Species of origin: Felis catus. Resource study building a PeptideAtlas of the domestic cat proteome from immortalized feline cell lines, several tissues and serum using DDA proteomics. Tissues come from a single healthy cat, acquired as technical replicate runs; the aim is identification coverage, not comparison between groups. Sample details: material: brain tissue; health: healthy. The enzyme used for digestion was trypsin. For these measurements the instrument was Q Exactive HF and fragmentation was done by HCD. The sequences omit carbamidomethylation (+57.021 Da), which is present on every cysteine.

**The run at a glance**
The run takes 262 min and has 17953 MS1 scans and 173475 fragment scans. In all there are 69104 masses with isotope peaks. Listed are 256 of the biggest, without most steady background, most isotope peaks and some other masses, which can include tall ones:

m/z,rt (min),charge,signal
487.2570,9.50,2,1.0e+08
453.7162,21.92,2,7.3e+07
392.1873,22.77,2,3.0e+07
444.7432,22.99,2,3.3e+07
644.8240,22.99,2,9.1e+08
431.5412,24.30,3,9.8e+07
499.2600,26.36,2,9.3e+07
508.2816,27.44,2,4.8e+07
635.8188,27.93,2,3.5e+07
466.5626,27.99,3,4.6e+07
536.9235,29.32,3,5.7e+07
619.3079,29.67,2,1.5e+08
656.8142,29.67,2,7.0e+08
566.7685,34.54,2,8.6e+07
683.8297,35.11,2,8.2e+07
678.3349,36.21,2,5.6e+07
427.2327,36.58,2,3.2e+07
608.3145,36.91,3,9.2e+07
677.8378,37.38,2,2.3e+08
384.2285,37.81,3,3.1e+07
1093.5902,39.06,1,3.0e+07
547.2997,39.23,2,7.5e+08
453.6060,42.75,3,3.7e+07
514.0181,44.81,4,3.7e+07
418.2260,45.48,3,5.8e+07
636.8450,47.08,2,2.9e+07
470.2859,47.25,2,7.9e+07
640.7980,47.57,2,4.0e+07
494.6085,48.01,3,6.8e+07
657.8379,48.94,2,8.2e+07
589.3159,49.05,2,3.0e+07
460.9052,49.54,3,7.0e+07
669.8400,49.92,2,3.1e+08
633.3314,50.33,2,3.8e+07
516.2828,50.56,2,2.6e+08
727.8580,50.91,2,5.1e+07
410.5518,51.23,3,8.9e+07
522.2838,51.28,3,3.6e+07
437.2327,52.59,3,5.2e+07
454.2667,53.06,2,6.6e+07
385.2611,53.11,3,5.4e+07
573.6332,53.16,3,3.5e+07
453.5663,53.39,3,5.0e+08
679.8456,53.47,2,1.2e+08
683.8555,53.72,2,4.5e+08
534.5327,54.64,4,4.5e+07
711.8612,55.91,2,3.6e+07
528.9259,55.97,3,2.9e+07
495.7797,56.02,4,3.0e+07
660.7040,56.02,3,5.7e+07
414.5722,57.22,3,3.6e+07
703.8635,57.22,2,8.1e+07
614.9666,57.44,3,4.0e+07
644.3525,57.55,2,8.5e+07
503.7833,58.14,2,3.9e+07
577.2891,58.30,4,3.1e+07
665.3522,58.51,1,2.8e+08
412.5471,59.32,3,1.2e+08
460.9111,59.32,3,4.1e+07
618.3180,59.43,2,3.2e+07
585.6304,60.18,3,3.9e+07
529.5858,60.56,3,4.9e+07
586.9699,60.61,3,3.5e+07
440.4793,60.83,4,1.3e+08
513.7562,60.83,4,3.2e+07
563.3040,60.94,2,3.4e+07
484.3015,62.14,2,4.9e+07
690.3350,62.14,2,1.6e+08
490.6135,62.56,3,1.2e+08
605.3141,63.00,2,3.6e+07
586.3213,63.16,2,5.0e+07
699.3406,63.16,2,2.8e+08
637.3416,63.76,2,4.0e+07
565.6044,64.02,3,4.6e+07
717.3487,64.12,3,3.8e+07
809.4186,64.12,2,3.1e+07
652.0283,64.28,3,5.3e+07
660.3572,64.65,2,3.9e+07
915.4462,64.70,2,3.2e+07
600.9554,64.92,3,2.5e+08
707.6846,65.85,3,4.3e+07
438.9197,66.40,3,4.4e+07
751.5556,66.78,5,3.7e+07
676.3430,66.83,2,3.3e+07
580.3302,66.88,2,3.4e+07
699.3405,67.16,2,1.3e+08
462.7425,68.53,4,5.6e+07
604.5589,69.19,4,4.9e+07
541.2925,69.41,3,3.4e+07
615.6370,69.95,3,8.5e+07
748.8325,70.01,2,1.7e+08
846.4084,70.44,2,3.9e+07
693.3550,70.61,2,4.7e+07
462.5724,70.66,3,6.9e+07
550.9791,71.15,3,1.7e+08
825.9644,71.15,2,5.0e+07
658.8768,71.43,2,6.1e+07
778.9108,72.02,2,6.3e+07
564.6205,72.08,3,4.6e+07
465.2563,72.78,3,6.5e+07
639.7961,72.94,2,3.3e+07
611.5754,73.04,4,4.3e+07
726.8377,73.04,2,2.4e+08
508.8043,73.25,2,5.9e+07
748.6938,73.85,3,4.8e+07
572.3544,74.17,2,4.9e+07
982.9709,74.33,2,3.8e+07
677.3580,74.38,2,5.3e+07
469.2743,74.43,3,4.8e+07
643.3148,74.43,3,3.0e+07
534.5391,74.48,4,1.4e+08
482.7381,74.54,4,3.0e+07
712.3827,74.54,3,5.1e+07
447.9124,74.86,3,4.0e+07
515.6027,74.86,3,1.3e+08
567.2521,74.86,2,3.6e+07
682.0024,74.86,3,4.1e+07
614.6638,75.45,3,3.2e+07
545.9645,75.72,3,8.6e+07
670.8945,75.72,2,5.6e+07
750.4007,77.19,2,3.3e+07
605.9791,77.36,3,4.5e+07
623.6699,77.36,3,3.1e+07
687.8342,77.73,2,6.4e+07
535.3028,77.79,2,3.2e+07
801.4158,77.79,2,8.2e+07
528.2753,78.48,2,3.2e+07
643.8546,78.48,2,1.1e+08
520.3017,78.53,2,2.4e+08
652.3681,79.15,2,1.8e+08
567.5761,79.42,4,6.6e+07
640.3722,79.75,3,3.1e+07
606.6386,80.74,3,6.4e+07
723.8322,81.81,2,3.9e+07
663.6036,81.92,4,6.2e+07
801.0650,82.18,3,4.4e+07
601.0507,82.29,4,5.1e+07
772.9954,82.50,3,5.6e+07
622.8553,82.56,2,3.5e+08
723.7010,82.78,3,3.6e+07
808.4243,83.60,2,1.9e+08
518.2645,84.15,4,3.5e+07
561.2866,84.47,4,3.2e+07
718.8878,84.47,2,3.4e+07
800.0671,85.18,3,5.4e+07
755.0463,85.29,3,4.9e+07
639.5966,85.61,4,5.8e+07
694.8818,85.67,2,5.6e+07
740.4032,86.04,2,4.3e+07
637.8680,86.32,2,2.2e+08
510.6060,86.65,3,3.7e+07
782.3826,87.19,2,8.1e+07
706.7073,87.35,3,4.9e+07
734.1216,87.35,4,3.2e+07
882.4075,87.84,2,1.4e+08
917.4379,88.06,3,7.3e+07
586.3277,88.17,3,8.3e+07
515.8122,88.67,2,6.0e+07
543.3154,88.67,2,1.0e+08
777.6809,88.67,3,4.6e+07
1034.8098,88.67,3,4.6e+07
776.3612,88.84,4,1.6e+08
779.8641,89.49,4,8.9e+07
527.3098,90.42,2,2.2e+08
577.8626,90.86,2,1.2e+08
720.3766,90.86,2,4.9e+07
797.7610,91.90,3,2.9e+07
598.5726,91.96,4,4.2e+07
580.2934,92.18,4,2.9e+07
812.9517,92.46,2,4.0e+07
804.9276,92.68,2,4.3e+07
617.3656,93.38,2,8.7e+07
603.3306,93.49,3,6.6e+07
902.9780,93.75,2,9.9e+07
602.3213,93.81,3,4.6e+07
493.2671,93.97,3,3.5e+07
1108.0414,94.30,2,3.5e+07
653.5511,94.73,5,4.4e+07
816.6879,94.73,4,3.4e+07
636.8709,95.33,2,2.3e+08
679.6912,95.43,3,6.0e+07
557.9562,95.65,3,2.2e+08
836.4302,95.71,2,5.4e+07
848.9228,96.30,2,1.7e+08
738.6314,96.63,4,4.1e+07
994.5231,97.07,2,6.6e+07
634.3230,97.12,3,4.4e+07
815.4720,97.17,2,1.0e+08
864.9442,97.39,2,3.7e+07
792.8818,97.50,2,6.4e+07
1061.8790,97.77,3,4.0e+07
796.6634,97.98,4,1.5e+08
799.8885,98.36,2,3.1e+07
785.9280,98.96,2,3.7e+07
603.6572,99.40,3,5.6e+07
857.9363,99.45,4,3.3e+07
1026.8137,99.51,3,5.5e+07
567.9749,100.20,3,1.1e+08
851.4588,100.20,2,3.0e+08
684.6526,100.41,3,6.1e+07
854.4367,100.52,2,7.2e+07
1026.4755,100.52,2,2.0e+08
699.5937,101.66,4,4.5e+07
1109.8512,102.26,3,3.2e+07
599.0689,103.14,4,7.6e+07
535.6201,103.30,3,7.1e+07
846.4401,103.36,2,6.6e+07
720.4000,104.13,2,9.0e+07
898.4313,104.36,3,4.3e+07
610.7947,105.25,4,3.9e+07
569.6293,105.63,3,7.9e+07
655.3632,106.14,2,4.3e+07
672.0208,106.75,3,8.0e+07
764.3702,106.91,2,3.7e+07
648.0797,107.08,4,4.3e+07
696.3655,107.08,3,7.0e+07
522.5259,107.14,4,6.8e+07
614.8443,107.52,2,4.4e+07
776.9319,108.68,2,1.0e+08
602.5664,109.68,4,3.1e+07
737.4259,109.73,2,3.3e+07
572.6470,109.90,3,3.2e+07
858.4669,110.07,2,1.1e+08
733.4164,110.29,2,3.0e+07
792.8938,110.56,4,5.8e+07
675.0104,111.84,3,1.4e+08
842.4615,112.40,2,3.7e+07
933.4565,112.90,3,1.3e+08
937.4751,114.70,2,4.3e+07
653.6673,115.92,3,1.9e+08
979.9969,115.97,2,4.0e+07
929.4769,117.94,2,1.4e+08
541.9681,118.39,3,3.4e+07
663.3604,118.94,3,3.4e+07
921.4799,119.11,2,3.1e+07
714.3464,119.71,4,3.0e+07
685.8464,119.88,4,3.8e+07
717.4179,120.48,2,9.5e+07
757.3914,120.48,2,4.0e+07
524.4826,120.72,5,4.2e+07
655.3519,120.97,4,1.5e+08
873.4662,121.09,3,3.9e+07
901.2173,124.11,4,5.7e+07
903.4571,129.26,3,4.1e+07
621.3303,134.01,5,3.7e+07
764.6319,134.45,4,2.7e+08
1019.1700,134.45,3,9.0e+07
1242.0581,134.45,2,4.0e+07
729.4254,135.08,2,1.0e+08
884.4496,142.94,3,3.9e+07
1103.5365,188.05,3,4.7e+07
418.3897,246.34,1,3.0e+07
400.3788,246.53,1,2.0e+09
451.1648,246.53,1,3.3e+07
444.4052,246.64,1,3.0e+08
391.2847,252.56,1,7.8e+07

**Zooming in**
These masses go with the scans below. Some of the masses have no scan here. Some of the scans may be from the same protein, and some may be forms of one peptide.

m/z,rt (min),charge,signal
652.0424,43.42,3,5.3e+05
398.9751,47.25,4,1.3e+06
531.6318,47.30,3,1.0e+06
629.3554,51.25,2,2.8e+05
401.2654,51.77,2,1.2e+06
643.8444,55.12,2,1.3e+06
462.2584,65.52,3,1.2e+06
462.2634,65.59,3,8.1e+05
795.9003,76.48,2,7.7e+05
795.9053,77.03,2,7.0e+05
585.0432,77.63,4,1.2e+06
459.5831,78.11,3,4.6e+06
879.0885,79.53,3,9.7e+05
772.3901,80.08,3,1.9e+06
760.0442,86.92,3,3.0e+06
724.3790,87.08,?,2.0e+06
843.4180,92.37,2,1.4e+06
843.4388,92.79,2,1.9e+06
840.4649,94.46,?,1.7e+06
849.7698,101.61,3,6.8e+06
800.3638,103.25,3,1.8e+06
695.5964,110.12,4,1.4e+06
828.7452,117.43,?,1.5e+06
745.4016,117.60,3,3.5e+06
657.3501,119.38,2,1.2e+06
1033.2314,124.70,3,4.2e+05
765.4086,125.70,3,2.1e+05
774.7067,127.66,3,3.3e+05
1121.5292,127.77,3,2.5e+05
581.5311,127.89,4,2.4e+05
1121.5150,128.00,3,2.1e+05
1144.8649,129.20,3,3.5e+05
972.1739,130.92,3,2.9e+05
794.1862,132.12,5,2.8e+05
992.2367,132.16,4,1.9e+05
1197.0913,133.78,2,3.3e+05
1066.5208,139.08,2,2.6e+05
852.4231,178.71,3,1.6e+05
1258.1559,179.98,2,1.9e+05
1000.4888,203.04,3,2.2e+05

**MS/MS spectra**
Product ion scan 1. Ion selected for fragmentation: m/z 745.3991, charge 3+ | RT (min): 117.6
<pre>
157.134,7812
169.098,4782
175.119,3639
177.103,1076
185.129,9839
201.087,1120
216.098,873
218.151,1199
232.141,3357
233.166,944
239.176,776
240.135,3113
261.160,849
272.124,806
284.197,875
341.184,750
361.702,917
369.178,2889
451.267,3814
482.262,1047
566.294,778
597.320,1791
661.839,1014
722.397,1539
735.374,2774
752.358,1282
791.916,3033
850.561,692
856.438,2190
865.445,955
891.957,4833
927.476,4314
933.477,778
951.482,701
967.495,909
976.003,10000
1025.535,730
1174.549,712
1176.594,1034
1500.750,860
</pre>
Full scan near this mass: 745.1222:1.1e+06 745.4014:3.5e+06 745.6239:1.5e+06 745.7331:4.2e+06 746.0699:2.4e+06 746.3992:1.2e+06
Fragment ions:
175.119 y1 +R
451.267 y3 +LY
566.294 y4 +D
722.397 y5 +R
361.702 y5^2+
597.320 y10^2+
661.839 y11^2+ +E
735.374 y12^2+ +F
791.916 y13^2+ +L
856.438 y14^2+ +E
891.957 y15^2+ +A
927.476 y16^2+ +A
976.003 y17^2+ +P
1025.535 y18^2+ +V
185.129 b2 +AL
284.197 b3 +V
933.477 y7-NH3
1176.594 y10-NH3
967.495 y17-NH3^2+
157.134 a2
169.098 int(PA)
201.087 int(AE)
233.166 int(LF-CO)
240.135 int(PAA)
261.160 int(LF)
272.124 int(AAE)
369.178 int(PAAE)
482.262 int(PAAEL)
Match: ALVPAAELFESGVIDRDLYR
Chance of being right: 99%

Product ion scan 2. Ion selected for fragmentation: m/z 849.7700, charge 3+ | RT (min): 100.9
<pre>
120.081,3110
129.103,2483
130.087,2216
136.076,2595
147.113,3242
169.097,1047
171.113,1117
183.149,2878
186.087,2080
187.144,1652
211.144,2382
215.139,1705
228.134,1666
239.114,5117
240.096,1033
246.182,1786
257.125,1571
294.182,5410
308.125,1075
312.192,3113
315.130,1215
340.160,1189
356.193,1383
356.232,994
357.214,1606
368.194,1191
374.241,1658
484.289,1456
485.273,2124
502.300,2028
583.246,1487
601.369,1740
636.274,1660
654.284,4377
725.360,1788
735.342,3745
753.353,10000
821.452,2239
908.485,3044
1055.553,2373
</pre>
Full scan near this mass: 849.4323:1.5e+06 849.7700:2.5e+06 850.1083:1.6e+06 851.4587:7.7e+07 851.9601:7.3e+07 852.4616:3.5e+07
Fragment ions:
147.113 y1 +K
246.182 y2 +V
374.241 y3 +Q
502.300 y4 +Q
601.369 y5 +V
821.452 y7 +GY
908.485 y8 +S
1055.553 y9 +F
239.114 b2 +TH
340.160 b3 +T
583.246 b5 +QD
654.284 b6 +A
753.353 b7 +V
129.103 y1-H2O
130.087 y1-NH3
356.232 y3-H2O
357.214 y3-NH3
484.289 y4-H2O
485.273 y4-NH3
636.274 b6-H2O
735.342 b7-H2O
725.360 a7
171.113 int(AV)
183.149 int(PL-CO)
186.087 int(GQ)
187.144 int(LT-CO)
211.144 int(PL)
215.139 int(LT)
228.134 int(VQ)
257.125 int(QQ)
294.182 int(PLT-H2O)
308.125 int(SGY)
312.192 int(PLT)
315.130 int(QDA)
356.193 int(VQQ)
120.081 F immonium
136.076 Y immonium
Match: THTQDAVPLTLGQEFSGYVQQVK at M+1
Chance of being right: 90%

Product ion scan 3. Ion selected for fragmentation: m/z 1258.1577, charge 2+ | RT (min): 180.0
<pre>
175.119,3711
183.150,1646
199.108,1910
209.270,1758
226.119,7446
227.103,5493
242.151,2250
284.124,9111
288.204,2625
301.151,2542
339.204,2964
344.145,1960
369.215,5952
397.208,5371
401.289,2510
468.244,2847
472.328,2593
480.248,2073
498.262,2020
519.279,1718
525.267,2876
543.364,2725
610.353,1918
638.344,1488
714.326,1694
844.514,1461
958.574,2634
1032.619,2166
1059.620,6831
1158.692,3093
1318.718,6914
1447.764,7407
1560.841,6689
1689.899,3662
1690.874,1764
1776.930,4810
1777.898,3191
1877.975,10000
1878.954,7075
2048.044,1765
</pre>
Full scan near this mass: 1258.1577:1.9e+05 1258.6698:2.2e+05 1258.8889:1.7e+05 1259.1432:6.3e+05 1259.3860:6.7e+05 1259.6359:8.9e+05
Fragment ions:
175.119 y1 +R
288.204 y2 +I
401.289 y3 +I
472.328 y4 +A
543.364 y5 +A
958.574 y9
1059.620 y10 +T
1158.692 y11 +V
1318.718 y12 +C
1447.764 y13 +E
1560.841 y14 +L
1689.899 y15 +E
1776.930 y16 +S
1877.975 y17 +T
242.151 b3 +GAL
339.204 b4 +P
468.244 b5 +E
525.267 b6 +G
638.344 b7 +I
199.108 int(PE-CO)
227.103 int(PE)
284.124 int(PEG)
397.208 int(LPEG)
Match: GALPEGITSELECVTNSTLAAIIR
Chance of being right: 99%

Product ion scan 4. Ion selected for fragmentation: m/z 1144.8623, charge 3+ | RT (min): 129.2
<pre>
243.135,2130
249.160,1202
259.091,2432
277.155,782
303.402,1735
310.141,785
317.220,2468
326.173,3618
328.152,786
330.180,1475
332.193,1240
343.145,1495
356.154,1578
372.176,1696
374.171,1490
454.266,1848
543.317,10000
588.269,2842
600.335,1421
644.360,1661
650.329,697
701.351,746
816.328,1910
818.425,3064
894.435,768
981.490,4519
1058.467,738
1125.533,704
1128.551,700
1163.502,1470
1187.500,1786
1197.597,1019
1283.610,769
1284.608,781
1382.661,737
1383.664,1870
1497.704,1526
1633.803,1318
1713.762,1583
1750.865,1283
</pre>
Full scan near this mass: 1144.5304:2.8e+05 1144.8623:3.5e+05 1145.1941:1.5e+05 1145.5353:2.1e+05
Fragment ions:
317.220 y3 +VKA
543.317 y5 +PE
644.360 y6 +T
818.425 y8 +SS
981.490 y9 +Y
1383.664 y13
1497.704 y14 +N
1713.762 y16 +SE
1163.502 b10
330.180 b3-H2O
243.135 int(EL)
249.160 int(IY-CO)
259.091 int(EE)
277.155 int(IY)
310.141 int(PET-H2O)
326.173 int(PEV)
328.152 int(PET)
372.176 int(EEL)
374.171 int(FPE)
454.266 int(PEVK)
Match: ISFPETTEEELEEIASENSDSIYSSTPEVKA at M+1
Chance of being right: 85%

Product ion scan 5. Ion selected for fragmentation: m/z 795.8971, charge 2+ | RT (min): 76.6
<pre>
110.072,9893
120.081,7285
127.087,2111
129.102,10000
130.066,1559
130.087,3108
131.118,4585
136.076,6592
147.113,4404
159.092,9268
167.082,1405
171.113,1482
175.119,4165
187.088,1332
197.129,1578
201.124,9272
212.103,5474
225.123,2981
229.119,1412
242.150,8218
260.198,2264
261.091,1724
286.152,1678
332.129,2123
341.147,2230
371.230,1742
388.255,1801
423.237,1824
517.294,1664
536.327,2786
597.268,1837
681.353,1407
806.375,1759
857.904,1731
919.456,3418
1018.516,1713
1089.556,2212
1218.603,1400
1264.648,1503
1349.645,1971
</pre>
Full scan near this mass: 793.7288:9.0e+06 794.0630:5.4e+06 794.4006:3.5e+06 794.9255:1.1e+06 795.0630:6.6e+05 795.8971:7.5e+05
Fragment ions:
147.113 y1 +K
260.198 y2 +L
388.255 y3 +Q
517.294 y4 +E
806.375 y6 +CE
919.456 y7 +L
1018.516 y8 +V
1089.556 y9 +A
1218.603 y10 +E
1349.645 y11 +M
242.150 b2 +LQ
129.102 y1-H2O
130.087 y1-NH3
371.230 y3-NH3
225.123 b2-NH3
332.129 int(MEA)
Match: LQMEAVLCEEQLK
Chance of being right: 99%

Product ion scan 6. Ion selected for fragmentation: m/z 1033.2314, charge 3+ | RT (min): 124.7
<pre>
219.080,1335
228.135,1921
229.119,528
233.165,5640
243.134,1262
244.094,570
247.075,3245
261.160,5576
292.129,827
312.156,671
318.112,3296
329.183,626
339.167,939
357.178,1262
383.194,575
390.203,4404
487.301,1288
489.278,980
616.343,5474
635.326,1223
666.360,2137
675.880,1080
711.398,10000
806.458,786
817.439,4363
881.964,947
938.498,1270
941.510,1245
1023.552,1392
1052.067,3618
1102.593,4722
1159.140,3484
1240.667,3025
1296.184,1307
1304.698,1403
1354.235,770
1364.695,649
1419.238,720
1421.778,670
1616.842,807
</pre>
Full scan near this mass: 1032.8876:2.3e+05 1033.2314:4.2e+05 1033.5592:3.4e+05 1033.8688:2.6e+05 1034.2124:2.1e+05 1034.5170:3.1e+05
Fragment ions:
487.301 y4
616.343 y5 +E
941.510 y8 +PLD
675.880 y12^2+
1421.778 y13 +A
711.398 y13^2+
817.439 y15^2+ +PD
881.964 y16^2+ +E
938.498 y17^2+ +I
1023.552 y19^2+ +GL
1052.067 y20^2+ +G
1102.593 y21^2+ +T
1159.140 y22^2+ +L
1240.667 y23^2+ +Y
1304.698 y24^2+ +Q
1354.235 y25^2+ +V
261.160 b2 +FL
390.203 b3 +E
489.278 b4 +V
1616.842 y15-NH3
1296.184 y24-NH3^2+
233.165 a2
228.135 int(VQ)
229.119 int(EV)
243.134 int(LE)
292.129 int(QY)
329.183 int(LTGG)
339.167 int(EVQ-H2O)
357.178 int(EVQ)
Match: FLEVQYLTGGLIEPDAPGRVPLDEALQR at M+1
Chance of being right: 99%

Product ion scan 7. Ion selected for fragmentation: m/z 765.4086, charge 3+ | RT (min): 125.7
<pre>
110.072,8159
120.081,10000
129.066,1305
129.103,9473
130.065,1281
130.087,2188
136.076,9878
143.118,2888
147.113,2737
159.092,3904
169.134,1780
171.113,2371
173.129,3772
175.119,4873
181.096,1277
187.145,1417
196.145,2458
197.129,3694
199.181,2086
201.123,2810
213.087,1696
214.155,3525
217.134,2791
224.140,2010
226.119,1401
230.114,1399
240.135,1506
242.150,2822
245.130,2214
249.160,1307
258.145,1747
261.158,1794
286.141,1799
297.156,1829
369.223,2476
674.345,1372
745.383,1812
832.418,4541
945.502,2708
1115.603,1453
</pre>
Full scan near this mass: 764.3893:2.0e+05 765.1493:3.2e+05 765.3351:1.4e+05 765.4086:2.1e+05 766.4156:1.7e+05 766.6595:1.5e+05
Fragment ions:
175.119 y1 +R
674.345 y5
745.383 y6 +A
832.418 y7 +S
945.502 y8 +L
1115.603 y10 +GI
159.092 W immonium
Match: KVPAQWLQEVGILSAEELQR
Chance of being right: 90%

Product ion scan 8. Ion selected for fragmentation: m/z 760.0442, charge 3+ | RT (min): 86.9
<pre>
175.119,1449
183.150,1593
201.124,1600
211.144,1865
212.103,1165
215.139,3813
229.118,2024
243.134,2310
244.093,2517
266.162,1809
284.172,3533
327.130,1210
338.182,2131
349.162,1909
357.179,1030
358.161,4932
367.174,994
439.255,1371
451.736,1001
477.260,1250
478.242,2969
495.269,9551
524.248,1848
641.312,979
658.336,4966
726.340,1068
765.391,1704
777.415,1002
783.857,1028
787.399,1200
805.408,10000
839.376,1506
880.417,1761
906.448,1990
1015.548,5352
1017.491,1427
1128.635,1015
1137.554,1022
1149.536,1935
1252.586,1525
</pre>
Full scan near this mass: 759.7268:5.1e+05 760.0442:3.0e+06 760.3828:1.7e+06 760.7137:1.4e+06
Fragment ions:
175.119 y1 +R
338.182 y2 +Y
524.248 y4 +GE
765.391 y6 +QL
880.417 y7 +D
1137.554 y9 +EK
1252.586 y10 +D
726.340 y12^2+ +AQ
783.857 y13^2+ +D
243.134 b2 +LE
358.161 b3 +D
839.376 y14-NH3^2+
215.139 a2
357.179 int(LQD)
Match: LEDLLQDAQDEKDQLGEYR
Chance of being right: 99%

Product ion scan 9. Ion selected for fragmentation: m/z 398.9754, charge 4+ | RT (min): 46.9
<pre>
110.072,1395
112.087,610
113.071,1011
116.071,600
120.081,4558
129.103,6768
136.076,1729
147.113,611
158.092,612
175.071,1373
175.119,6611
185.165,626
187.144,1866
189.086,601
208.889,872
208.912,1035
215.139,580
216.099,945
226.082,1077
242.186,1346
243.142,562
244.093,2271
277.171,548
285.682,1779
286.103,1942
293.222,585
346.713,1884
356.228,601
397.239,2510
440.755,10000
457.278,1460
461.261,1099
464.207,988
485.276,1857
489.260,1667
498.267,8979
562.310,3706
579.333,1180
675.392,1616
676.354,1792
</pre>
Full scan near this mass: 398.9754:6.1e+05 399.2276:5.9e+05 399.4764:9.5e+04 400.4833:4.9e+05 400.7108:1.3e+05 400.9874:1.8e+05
Fragment ions:
175.119 y1 +R
579.333 y4 +TFR
346.713 y5^2+ +L
397.239 y6^2+ +T
440.755 y7^2+ +S
498.267 y8^2+ +D
676.354 y11^2+ +NEI
242.186 b2 +IK
356.228 b3 +N
485.276 b4 +E
243.142 b4^2+
158.092 y1-NH3
461.261 y3-NH3
562.310 y4-NH3
675.392 y5-NH3
489.260 y8-H2O^2+
457.278 a4
187.144 int(TL-CO)
189.086 int(ST)
215.139 int(TL)
216.099 int(NE-CO)
226.082 int(NE-H2O)
244.093 int(NE)
112.087 R-NH3 immonium
120.081 F immonium
Match: IKNEIDSTLTFRR
Chance of being right: 99%

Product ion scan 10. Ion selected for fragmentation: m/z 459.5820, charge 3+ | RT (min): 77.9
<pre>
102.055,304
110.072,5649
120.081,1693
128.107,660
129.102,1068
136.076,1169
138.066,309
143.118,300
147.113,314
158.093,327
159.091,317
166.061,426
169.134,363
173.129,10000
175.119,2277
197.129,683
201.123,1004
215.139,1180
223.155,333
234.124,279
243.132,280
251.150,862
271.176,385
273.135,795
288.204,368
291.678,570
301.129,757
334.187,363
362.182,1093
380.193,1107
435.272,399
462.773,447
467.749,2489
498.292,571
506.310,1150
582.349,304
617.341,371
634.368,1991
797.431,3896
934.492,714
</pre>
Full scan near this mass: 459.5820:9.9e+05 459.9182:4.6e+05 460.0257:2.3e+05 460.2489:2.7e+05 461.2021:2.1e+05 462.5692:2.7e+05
Fragment ions:
175.119 y1 +R
288.204 y2 +L
435.272 y3 +F
506.310 y4 +A
634.368 y5 +Q
797.431 y6 +Y
934.492 y7 +H
467.749 y7^2+
201.123 b2 +SL
158.093 y1-NH3
271.176 y2-NH3
617.341 y5-NH3
173.129 a2
215.139 int(LE-CO)
223.155 int(LH-CO)
243.132 int(LE)
251.150 int(LH)
273.135 int(HY-CO)
301.129 int(HY)
362.182 int(ELH-H2O)
380.193 int(ELH)
102.055 E immonium
110.072 H immonium
120.081 F immonium
136.076 Y immonium
Match: SLELHYQAFLR
Chance of being right: 99%

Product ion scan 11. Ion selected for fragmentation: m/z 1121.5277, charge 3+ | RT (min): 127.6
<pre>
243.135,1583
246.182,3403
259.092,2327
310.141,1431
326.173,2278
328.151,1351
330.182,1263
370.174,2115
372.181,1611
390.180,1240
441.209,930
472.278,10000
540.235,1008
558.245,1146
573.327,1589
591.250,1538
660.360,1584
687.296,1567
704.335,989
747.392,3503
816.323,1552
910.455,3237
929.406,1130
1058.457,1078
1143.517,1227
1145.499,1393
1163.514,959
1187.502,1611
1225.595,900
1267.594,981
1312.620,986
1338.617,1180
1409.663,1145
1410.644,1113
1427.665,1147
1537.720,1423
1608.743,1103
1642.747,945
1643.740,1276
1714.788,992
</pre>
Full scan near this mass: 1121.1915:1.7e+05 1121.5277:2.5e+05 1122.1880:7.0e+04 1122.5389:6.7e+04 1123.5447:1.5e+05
Fragment ions:
246.182 y2 +VK
472.278 y4 +PE
573.327 y5 +T
660.360 y6 +S
747.392 y7 +S
910.455 y8 +Y
1225.595 y11 +DSI
1427.665 y13 +N[+0.9840]S
1643.740 y15 +SE
1714.788 y16 +A
1163.514 b10
1410.644 y13-NH3
330.182 b3-H2O
1145.499 b10-H2O
243.135 int(EL)
259.092 int(EE)
310.141 int(PET-H2O)
326.173 int(PEV)
328.151 int(PET)
372.181 int(EEL)
558.245 int(PETTE)
Match: ISFPETTEEELEEIASEN[+0.9840]SDSIYSSTPEVK at M+1
Chance of being right: 70%
Alternative assignments: ISFPETTEEELEEIASENSDSIYSSTPEVK at M+2, 20%
Deamidation and a 13C precursor both add about 1 Da.

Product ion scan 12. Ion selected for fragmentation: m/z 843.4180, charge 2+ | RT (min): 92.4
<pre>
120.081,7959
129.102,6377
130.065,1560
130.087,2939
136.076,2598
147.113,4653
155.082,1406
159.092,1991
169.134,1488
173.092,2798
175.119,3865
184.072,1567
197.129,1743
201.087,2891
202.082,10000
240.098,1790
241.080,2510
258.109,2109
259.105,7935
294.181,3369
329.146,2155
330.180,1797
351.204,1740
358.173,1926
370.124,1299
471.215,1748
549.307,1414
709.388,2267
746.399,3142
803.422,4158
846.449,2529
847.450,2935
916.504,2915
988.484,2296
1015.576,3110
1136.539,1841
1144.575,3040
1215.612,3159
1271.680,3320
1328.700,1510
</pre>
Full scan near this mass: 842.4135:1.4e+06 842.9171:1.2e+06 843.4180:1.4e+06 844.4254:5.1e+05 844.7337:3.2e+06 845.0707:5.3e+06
Fragment ions:
175.119 y1 +R
988.484 y8
1144.575 y10 +GV
1215.612 y11 +A
1328.700 y12 +I
259.105 b3 +GSN
358.173 b4 +V
330.180 a4
240.098 int(EAG-H2O)
258.109 int(EAG)
159.092 W immonium
Match: GSNVIAGVWLEEAGQR
Chance of being right: 90%

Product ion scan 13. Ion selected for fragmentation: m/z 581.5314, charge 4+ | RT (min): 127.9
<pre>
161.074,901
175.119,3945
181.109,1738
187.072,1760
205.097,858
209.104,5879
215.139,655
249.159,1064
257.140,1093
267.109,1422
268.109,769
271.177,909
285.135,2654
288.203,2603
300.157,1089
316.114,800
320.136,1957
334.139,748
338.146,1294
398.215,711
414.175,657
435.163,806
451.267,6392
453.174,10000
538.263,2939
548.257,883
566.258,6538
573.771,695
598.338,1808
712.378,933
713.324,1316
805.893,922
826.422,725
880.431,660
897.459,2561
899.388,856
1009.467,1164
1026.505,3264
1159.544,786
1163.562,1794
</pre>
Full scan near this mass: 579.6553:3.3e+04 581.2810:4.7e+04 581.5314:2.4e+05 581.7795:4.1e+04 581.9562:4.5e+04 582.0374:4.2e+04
Fragment ions:
175.119 y1 +R
288.203 y2 +I
451.267 y3 +Y
598.338 y4 +F
712.378 y5 +N
826.422 y6 +N
897.459 y7 +A
1026.505 y8 +E
1163.562 y9 +H
209.104 b2 +HA
338.146 b3 +E
453.174 b4 +D
566.258 b5 +I
713.324 b6 +F
899.388 b8 +GE
1159.544 b10 +LF
271.177 y2-NH3
880.431 y7-NH3
1009.467 y8-NH3
573.771 y9-NH3^2+
320.136 b3-H2O
435.163 b4-H2O
181.109 a2
538.263 a5
187.072 int(GE)
205.097 int(FG)
257.140 int(FH-CO)
267.109 int(HE)
285.135 int(FH)
300.157 int(GEL)
316.114 int(AED)
334.139 int(FGE)
414.175 int(FHE)
Match: HAEDIFGELFHEANNFYIR at M+1
Chance of being right: 99%

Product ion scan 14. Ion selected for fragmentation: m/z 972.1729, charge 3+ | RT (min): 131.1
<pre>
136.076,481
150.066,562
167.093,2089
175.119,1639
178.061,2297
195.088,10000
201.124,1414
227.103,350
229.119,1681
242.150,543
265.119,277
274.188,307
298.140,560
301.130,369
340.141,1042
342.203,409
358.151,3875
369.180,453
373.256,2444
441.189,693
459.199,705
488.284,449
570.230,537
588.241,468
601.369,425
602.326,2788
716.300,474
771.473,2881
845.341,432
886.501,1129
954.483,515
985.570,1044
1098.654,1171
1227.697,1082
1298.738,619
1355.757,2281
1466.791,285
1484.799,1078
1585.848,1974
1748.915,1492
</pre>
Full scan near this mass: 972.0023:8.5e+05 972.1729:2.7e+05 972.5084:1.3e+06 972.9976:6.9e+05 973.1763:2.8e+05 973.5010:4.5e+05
Fragment ions:
175.119 y1 +R
602.326 y6
229.119 b2 +DL
342.203 b3 +L
201.124 a2
Match: DLLQPEAAVALLEAQAGTGHVIDPATSAR
Chance of being right: 60%
Likely also present: GHYTEGAELVDAVLDVVR, charge 2, m/z 972.00; its peaks: b2 195.088, y2 274.188, b3 358.151, y3 373.256, b4 459.199, y4 488.284, b5 588.241, y5 601.369, b7 716.300, y7 771.473, b8 845.341, y8 886.501, y9 985.570, y10 1098.654, y11 1227.697, y12 1298.738, y13 1355.757, y14 1484.799, y15 1585.848, y16 1748.915

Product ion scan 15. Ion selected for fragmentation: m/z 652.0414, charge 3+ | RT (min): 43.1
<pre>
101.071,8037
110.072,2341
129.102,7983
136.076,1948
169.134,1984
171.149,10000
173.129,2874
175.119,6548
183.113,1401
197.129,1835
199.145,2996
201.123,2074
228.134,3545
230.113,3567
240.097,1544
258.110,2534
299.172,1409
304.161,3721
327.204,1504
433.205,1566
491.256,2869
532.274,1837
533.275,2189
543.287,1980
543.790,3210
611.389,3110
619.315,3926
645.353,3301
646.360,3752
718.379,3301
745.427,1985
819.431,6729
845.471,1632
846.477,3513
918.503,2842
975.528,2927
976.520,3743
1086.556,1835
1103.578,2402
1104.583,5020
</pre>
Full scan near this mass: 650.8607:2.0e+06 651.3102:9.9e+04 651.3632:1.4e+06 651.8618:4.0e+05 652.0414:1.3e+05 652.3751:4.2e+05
Fragment ions:
175.119 y1 +R
491.256 y4 +STQ
619.315 y5 +Q
718.379 y6 +V
819.431 y7 +T
918.503 y8 +V
611.389 b7
646.360 precursor-NH3^3+
228.134 int(AGV)
299.172 int(AGVA)
101.071 Q immonium
Match: LKAGVAAPVTQVTVQSTQR
Chance of being right: 90%
Likely also present: VVQETVLVEER, charge 2, m/z 650.86; its peaks: b2 199.145, y2 304.161, b3 327.204, y3 433.205, y4 532.274, y5 645.353, y7 845.471

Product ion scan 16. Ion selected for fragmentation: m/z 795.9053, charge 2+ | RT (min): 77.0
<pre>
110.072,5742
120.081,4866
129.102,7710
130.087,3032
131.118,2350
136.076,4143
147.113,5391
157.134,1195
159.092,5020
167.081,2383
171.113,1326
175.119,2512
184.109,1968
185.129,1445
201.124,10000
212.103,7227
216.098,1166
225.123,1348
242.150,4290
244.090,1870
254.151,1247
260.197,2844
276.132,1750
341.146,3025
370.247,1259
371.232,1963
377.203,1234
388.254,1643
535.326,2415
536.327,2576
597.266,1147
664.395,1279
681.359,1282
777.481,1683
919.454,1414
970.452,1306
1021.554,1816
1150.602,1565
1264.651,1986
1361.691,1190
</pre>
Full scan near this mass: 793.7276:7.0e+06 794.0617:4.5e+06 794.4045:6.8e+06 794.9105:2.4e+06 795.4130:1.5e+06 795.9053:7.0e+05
Same precursor as scan 5 and at about the same time. The peaks in common include scan 5's b2, y1, y2, y3 and y7.
Fragment ions:
147.113 y1 +K
260.197 y2 +L
388.254 y3 +Q
919.454 y7
242.150 b2 +LQ
129.102 y1-H2O
130.087 y1-NH3
370.247 y3-H2O
371.232 y3-NH3
225.123 b2-NH3
Match: LQMEAVLCEEQLK
Chance of being right: 90%

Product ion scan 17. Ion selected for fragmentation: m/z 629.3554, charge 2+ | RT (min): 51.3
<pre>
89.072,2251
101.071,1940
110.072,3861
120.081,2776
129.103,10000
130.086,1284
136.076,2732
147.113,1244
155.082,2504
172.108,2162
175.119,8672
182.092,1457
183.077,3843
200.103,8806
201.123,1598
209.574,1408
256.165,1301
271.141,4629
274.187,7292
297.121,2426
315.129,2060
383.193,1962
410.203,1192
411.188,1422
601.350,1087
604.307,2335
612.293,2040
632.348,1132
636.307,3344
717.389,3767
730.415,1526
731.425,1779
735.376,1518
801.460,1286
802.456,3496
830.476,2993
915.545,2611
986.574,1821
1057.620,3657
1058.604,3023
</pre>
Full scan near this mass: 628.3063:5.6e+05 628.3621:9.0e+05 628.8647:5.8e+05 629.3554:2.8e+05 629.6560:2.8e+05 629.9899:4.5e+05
Fragment ions:
175.119 y1 +R
274.187 y2 +V
604.307 y5 +QSD
717.389 y6 +L
830.476 y7 +L
200.103 b2 +QA
315.129 b3 +D
182.092 b2-H2O
183.077 b2-NH3
297.121 b3-H2O
410.203 b4-H2O
411.188 b4-NH3
101.071 a1
172.108 a2
Match: QADILLQSDVR
Chance of being right: 99%

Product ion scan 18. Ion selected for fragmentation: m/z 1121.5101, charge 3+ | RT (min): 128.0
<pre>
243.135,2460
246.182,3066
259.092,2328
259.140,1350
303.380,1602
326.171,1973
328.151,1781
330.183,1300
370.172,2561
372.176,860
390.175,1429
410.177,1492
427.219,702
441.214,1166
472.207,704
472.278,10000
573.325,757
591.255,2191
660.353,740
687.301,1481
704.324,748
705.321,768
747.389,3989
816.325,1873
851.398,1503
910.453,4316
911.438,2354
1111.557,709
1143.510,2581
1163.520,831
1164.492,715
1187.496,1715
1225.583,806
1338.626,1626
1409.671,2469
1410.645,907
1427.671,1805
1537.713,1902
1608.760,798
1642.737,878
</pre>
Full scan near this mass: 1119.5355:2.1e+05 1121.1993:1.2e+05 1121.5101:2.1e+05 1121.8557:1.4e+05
Fragment ions:
246.182 y2 +VK
472.278 y4 +PE
573.325 y5 +T
660.353 y6 +S
747.389 y7 +S
910.453 y8 +Y
1642.737 y15
1163.520 b10
705.321 y13-NH3^2+
1537.713 y14-H2O
330.183 b3-H2O
243.135 int(EL)
259.092 int(EE)
326.171 int(PEV)
328.151 int(PET)
372.176 int(EEL)
427.219 int(TPEV)
Match: ISFPETTEEELEEIASENSDSIYSSTPEVK at M+2
Chance of being right: 45%
Alternative assignments: ISFPETTEEELEEIASEN[+0.9840]SDSIYSSTPEVK at M+1, 45%
Deamidation and a 13C precursor both add about 1 Da.

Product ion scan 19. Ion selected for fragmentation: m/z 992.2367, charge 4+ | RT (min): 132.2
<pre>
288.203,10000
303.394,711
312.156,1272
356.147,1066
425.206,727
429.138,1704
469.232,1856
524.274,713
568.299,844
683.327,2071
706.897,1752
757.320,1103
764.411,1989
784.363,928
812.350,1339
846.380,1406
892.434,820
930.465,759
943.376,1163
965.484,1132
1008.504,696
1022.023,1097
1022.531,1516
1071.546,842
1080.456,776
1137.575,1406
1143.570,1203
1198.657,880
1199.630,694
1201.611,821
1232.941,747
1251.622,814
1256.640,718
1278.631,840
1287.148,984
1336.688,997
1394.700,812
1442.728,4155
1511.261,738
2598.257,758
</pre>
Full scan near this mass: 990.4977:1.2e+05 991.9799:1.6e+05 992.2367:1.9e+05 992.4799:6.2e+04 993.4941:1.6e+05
Fragment ions:
288.203 y2 +LR
706.897 y11^2+
764.411 y12^2+ +D
965.484 y16^2+
1022.023 y17^2+ +L
1071.546 y18^2+ +V
1251.622 y21^2+ +TQM
1287.148 y22^2+ +A
1336.688 y23^2+ +V
1442.728 y25^2+ +PD
1511.261 y26^2+ +H
429.138 b3 +MHC
757.320 b7
1080.456 b9 +WH
846.380 b15^2+
930.465 y7-NH3
1278.631 y22-NH3^2+
312.156 int(PDV)
1022.531 y17^2+ isotope
Match: MHCSGLAWHPDVATQMVLASEDDRLPVVQMWDLR at M+2
Chance of being right: 90%

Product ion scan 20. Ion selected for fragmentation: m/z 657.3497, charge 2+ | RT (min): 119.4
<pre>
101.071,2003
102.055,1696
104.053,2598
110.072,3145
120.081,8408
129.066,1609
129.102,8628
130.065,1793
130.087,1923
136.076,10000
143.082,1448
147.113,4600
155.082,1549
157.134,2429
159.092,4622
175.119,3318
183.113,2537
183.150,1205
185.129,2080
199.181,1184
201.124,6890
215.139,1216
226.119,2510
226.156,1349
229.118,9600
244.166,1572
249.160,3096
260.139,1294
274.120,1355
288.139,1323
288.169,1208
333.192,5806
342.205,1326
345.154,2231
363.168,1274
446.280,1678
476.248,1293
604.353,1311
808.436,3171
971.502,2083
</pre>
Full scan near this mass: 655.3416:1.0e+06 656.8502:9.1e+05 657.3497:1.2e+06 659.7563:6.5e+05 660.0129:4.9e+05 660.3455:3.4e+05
Fragment ions:
147.113 y1 +K
333.192 y2 +W
446.280 y3 +L
604.353 y5 +SA
808.436 y7 +GF
971.502 y8 +Y
229.118 b2 +ID
342.205 b3 +I
129.102 y1-H2O
130.087 y1-NH3
201.124 a2
157.134 int(AL-CO)
185.129 int(AL)
363.168 int(GFSA)
120.081 F immonium
136.076 Y immonium
159.092 W immonium
Match: IDIYGFSALWK at M+1
Chance of being right: 99%

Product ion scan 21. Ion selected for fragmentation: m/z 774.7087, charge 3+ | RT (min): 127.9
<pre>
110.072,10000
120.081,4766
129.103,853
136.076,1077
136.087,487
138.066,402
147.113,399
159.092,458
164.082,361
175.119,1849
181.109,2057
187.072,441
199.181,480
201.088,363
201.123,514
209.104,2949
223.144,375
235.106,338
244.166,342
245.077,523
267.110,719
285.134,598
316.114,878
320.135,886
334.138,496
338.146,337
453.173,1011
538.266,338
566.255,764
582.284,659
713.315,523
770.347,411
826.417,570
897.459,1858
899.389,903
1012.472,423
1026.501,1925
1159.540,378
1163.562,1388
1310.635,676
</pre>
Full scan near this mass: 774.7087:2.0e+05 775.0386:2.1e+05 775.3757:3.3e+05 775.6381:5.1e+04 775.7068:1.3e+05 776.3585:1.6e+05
Fragment ions:
175.119 y1 +R
826.417 y6
897.459 y7 +A
1026.501 y8 +E
1163.562 y9 +H
582.284 y9^2+
1310.635 y10 +F
209.104 b2 +HA
338.146 b3 +E
453.173 b4 +D
566.255 b5 +I
770.347 b7 +FG
899.389 b8 +E
1012.472 b9 +L
1159.540 b10 +F
320.135 b3-H2O
181.109 a2
538.266 a5
187.072 int(GE)
201.088 int(AE)
245.077 int(ED)
267.110 int(HE)
285.134 int(FH)
316.114 int(AED)
334.138 int(FGE)
110.072 H immonium
120.081 F immonium
136.076 Y immonium
Match: HAEDIFGELFHEANNFYIR
Chance of being right: 99%

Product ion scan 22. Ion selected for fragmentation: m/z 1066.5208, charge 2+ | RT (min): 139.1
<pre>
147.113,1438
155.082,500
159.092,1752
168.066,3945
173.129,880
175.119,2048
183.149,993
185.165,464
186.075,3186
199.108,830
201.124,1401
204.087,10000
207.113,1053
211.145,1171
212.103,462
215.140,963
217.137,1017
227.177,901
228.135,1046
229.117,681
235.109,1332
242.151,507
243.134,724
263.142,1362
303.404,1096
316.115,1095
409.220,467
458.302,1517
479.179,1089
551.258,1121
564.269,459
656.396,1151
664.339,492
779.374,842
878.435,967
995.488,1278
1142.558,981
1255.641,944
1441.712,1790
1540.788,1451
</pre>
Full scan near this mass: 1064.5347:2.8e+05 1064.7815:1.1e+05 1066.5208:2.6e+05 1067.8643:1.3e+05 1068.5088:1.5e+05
Fragment ions:
175.119 y1 +R
995.488 y9
1142.558 y10 +F
1255.641 y11 +L
1441.712 y13 +GE
1540.788 y14 +V
235.109 b2 +YA
479.179 b4 +ED
207.113 a2
316.115 int(AED)
Match: YAEDIVGELFTQANTFASR
Chance of being right: 90%

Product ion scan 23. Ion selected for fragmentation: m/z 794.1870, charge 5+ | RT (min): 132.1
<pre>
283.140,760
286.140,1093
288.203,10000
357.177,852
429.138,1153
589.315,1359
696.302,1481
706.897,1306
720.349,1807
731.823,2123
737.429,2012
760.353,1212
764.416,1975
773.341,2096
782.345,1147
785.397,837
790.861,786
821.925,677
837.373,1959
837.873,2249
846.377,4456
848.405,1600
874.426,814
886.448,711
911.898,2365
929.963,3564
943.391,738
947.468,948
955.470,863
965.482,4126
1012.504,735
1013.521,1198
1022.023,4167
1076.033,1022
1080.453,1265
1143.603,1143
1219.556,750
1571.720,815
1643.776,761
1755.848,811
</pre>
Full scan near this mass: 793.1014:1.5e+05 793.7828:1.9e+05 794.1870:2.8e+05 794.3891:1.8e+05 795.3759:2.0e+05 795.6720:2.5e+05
Fragment ions:
288.203 y2 +LR
589.315 y4 +WD
720.349 y5 +M
848.405 y6 +Q
947.468 y7 +V
1143.603 y9 +PV
706.897 y11^2+ +RL
764.416 y12^2+ +D
821.925 y13^2+ +D
886.448 y14^2+ +E
929.963 y15^2+ +S
965.482 y16^2+ +A
1022.023 y17^2+ +L
429.138 b3 +MHC
943.391 b8
1080.453 b9 +H
696.302 b12^2+ +PDV
731.823 b13^2+ +A
782.345 b14^2+ +T
846.377 b15^2+ +Q
911.898 b16^2+ +M
773.341 b14-H2O^2+
837.373 b15-H2O^2+
837.873 b15-NH3^2+
286.140 int(DVA)
Match: MHCSGLAWHPDVATQMVLASEDDRLPVVQMWDLR at M+3
Chance of being right: 99%

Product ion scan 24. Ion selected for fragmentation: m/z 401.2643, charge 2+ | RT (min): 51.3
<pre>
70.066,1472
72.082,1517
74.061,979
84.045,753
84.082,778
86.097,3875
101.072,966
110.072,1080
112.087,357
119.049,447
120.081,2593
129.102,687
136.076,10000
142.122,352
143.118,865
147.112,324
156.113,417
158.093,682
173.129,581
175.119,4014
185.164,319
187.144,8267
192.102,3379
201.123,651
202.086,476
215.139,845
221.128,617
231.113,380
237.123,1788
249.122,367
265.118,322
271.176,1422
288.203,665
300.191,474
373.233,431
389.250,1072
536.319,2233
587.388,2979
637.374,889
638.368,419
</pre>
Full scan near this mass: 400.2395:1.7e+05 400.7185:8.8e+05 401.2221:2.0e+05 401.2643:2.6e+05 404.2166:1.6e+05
Fragment ions: none
Match: no peptide assigned

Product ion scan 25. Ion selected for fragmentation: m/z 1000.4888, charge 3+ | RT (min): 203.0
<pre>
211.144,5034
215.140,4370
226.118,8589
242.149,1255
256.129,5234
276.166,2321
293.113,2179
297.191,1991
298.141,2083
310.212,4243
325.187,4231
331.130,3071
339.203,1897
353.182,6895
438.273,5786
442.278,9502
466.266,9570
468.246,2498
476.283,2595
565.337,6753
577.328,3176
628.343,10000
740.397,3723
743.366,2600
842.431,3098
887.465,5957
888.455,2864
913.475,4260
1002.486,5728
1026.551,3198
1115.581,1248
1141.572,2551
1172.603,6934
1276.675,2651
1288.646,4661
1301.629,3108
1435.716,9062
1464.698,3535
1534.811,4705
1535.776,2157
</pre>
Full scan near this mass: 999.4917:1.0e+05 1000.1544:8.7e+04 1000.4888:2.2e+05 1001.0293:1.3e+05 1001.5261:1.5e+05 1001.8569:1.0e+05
Fragment ions: none
Match: unknown
Some peaks fit a peptide that may have been co-isolated: TLSSSTQASIEIDSLYEGIDFYTSITR, charge 3, m/z 999.83; its peaks: b2 215.140, y2 276.166, y4 476.283, y5 577.328, y6 740.397, y7 887.465, y8 1002.486, y11 1301.629, y12 1464.698

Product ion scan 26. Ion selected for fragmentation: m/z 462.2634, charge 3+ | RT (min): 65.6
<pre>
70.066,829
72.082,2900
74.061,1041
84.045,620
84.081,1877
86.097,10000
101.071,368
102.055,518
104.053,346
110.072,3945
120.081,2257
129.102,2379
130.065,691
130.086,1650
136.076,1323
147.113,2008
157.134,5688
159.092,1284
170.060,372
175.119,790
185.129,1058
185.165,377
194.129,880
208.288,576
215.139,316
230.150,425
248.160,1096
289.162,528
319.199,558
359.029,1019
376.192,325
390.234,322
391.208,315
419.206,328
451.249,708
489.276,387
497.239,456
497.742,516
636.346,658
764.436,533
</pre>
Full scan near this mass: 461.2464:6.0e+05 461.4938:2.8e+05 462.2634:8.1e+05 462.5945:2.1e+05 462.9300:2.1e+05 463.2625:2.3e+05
Fragment ions:
147.113 y1 +K
74.061 y1^2+
248.160 y2 +T
319.199 y3 +A
390.234 y4 +A
764.436 y8
451.249 y9^2+ +H
185.129 b2 +AL
129.102 y1-H2O
130.086 y1-NH3
230.150 y2-H2O
157.134 a2
72.082 V immonium
84.045 E-H2O immonium
84.081 K-NH3 immonium
86.097 L/I immonium
102.055 E immonium
110.072 H immonium
120.081 F immonium
Match: ALEGLHGFVAAATK
Chance of being right: 99%

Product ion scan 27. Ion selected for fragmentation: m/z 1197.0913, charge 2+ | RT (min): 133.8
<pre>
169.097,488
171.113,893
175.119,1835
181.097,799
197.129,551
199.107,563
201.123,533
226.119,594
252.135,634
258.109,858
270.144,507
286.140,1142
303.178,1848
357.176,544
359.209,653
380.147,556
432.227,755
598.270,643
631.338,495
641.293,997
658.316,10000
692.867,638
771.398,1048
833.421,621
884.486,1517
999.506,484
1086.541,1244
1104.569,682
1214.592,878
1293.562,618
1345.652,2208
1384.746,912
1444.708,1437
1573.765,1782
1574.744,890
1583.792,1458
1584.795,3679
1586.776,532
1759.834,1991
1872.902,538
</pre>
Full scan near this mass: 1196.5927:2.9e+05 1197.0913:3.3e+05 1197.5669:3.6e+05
Fragment ions:
175.119 y1 +R
303.178 y2 +Q
432.227 y3 +E
658.316 y5 +PE
771.398 y6 +I
884.486 y7 +L
999.506 y8 +D
1086.541 y9 +S
1214.592 y10 +Q
1345.652 y11 +M
1444.708 y12 +V
1573.765 y13 +E
1759.834 y14 +W
1872.902 y15 +L
641.293 y5-NH3
201.123 int(SL)
258.109 int(EQ)
Match: GGSTMSLWEVMQSDLIPEEQR
Chance of being right: 90%

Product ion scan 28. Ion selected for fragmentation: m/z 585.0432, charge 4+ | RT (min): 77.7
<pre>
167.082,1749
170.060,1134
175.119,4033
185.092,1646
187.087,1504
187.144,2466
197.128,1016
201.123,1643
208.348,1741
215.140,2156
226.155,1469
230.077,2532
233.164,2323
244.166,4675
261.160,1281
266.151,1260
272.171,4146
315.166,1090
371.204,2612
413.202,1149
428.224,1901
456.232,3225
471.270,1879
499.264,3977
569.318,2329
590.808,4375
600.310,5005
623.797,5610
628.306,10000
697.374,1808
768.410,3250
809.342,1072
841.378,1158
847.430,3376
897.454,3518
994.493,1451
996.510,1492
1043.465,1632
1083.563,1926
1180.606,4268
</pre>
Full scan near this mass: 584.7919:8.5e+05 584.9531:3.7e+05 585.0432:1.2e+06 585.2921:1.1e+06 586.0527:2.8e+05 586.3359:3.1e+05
Fragment ions:
175.119 y1 +R
456.232 y4 +GSH
569.318 y5 +L
697.374 y6 +Q
768.410 y7 +A
897.454 y8 +E
1083.563 y10 +SV
1180.606 y11 +P
590.808 y11^2+
371.204 b3 +RVD
428.224 b4 +G
499.264 b5 +A
628.306 b6 +E
1043.465 b10
471.270 a5
600.310 a6
167.082 int(PS-H2O)
185.092 int(PS)
230.077 int(GGD)
413.202 int(DLPS)
Match: RVDGAEWGGDLPSVEAQLGSHR at M+1
Chance of being right: 99%

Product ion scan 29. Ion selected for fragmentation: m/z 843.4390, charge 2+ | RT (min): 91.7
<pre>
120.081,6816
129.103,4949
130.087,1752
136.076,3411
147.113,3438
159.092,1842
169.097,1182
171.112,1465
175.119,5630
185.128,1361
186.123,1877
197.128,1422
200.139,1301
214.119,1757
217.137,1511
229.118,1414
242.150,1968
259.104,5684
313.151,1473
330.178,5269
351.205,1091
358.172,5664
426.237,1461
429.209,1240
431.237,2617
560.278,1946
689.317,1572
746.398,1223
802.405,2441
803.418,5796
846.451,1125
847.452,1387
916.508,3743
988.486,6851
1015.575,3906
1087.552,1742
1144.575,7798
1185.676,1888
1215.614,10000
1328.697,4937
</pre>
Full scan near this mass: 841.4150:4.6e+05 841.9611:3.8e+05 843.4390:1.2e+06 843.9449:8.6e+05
The same precursor as scan 12. Shared peaks include that scan's b3, b4, y1, y8, y10, y11 and y12.
Fragment ions:
175.119 y1 +R
431.237 y4 +AGQ
560.278 y5 +E
689.317 y6 +E
802.405 y7 +L
988.486 y8 +W
1087.552 y9 +V
1144.575 y10 +G
1215.614 y11 +A
1328.697 y12 +I
259.104 b3 +GSN
358.172 b4 +V
330.178 a4
185.128 int(IA)
186.123 int(NV-CO)
214.119 int(NV)
242.150 int(IAG)
159.092 W immonium
Match: GSNVIAGVWLEEAGQR
Chance of being right: 99%

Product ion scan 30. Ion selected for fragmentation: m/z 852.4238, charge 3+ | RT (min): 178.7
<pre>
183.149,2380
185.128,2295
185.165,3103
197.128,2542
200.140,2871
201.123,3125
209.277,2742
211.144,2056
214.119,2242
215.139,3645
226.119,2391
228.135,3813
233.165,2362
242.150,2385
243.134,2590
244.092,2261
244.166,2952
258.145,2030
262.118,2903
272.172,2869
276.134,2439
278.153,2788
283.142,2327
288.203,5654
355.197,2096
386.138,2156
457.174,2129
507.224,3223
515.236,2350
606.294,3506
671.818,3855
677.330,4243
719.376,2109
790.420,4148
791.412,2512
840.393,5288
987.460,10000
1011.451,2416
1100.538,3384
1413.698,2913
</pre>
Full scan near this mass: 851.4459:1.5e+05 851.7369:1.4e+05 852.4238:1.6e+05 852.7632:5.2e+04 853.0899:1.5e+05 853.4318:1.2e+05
Fragment ions:
288.203 y2 +LR
677.330 y5 +MEE
840.393 y6 +Y
987.460 y7 +F
1100.538 y8 +I
1413.698 y11 +AEL
515.236 b9^2+
671.818 b12^2+ +IAE
1011.451 b9-H2O
Match: SADDFIDKHIAELIFYMEELR
Chance of being right: 90%

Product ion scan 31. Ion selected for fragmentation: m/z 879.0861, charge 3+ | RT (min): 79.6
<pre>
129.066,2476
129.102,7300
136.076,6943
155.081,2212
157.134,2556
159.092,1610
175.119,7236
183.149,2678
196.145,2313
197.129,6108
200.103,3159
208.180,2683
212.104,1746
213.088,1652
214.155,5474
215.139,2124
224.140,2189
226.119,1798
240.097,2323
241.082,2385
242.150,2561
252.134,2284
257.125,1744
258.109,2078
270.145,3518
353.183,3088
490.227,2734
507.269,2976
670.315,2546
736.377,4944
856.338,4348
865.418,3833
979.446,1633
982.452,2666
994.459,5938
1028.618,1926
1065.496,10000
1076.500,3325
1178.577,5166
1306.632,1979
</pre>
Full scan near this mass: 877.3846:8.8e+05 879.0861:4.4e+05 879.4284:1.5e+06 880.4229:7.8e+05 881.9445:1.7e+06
Fragment ions:
175.119 y1 +R
507.269 y4 +GFQ
736.377 y6 +TQ
865.418 y7 +E
994.459 y8 +E
1065.496 y9 +A
1178.577 y10 +L
1306.632 y11 +Q
242.150 b2 +QL
224.140 b2-H2O
353.183 b3-NH3
982.452 b8-NH3
214.155 a2
200.103 int(AQ)
240.097 int(QE-H2O)
257.125 int(QQ)
258.109 int(QE)
Match: QLQEDKEQMAQQLAEETQGFQR
Chance of being right: 90%

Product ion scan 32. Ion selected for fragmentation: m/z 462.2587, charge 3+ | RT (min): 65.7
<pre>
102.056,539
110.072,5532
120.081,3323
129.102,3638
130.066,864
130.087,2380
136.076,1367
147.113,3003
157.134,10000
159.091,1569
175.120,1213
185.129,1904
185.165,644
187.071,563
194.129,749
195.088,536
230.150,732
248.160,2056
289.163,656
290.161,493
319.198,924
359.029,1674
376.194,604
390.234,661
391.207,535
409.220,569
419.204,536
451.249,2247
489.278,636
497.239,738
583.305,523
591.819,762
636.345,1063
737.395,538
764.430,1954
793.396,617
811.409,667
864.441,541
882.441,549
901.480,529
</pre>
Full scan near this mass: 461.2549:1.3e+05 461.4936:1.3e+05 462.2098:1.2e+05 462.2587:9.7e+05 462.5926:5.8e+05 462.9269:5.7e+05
Same precursor as scan 26 and at about the same time. Recurring here: scan 26's b2, y1, y2, y3, y4, y8 and y9^2+.
Fragment ions:
147.113 y1 +K
248.160 y2 +T
319.198 y3 +A
390.234 y4 +A
764.430 y8
451.249 y9^2+ +H
185.129 b2 +AL
129.102 y1-H2O
130.087 y1-NH3
230.150 y2-H2O
591.819 y12-H2O^2+
157.134 a2
187.071 int(EG)
195.088 int(HG)
102.056 E immonium
110.072 H immonium
120.081 F immonium
Match: ALEGLHGFVAAATK
Chance of being right: 99%

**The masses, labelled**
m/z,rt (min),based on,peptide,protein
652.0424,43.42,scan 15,LKAGVAAPVTQVTVQSTQR,PYGM
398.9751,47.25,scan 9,IKNEIDSTLTFRR,SDHB
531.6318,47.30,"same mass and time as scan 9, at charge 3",IKNEIDSTLTFRR,SDHB
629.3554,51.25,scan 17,QADILLQSDVR,PYGM
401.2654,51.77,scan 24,not assigned,-
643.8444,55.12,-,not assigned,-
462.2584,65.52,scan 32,ALEGLHGFVAAATK,PYGM
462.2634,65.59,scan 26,ALEGLHGFVAAATK,PYGM
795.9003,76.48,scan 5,LQMEAVLCEEQLK,PYGM
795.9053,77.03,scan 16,LQMEAVLCEEQLK,PYGM
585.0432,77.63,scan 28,RVDGAEWGGDLPSVEAQLGSHR at M+1,PYGM
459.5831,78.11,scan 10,SLELHYQAFLR,PYGM
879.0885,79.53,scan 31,QLQEDKEQMAQQLAEETQGFQR,PYGM
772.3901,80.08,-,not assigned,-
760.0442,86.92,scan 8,LEDLLQDAQDEKDQLGEYR,PYGM
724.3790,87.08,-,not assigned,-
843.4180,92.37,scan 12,GSNVIAGVWLEEAGQR,PYGM
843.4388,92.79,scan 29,GSNVIAGVWLEEAGQR,PYGM
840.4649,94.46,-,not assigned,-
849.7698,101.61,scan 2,THTQDAVPLTLGQEFSGYVQQVK at M+1,"Fumarate hydratase, mitochondrial (A0ABI7WHS5)"
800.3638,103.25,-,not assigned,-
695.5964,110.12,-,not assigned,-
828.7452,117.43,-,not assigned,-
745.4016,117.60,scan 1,ALVPAAELFESGVIDRDLYR,PYGM
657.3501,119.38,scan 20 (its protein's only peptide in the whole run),IDIYGFSALWK at M+1,LGALS3 (rests on one peptide)
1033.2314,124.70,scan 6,FLEVQYLTGGLIEPDAPGRVPLDEALQR at M+1,PYGM
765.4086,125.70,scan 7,KVPAQWLQEVGILSAEELQR,PYGM
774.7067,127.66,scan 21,HAEDIFGELFHEANNFYIR,WASF3
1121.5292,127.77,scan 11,ISFPETTEEELEEIASEN[+0.9840]SDSIYSSTPEVK at M+1 (uncertain),STRAP
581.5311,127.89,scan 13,HAEDIFGELFHEANNFYIR at M+1,WASF3
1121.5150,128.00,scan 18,ISFPETTEEELEEIASENSDSIYSSTPEVK at M+2 (uncertain),STRAP
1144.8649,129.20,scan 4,ISFPETTEEELEEIASENSDSIYSSTPEVKA at M+1,STRAP
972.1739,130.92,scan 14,DLLQPEAAVALLEAQAGTGHVIDPATSAR (uncertain),"PYGM, if the peptide is right"
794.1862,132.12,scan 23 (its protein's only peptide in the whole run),MHCSGLAWHPDVATQMVLASEDDRLPVVQMWDLR at M+3,SEC31A (rests on one peptide)
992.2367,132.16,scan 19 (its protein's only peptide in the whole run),MHCSGLAWHPDVATQMVLASEDDRLPVVQMWDLR at M+2,SEC31A (rests on one peptide)
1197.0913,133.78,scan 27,GGSTMSLWEVMQSDLIPEEQR,PYGM
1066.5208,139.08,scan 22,YAEDIVGELFTQANTFASR,a variant or close relative of WASF3
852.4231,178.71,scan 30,SADDFIDKHIAELIFYMEELR,NCKAP1
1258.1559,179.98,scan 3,GALPEGITSELECVTNSTLAAIIR,WASF3
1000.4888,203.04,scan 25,not assigned,-

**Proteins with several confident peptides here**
- Scans 1, 5, 6, 7, 8, 10, 12, 15, 16, 17, 26, 27, 28, 29, 31 and 32: 13 peptides of Plectin (PYGM, A0ABI7VTX6). These scans cover residues 790-813, 881-899, 924-945, 1000-1013, 1146-1164, 1314-1324, 2731-2752, 3038-3057, 3365-3384, 3408-3423, 3967-3987 and 4773-4800 of its 4933 residues. Scan 14 may belong here too.
- Scans 3, 13, 21 and 22: 3 peptides of Wiskott-Aldrich syndrome protein family member (WASF3, A0ABI7Z6V9) or of its close relatives.
- Scans 4, 11 and 18: 2 peptides of Serine-threonine kinase receptor-associated protein (STRAP, A0ABI7Z2K7). These scans cover residues 320-350 of its 350 residues.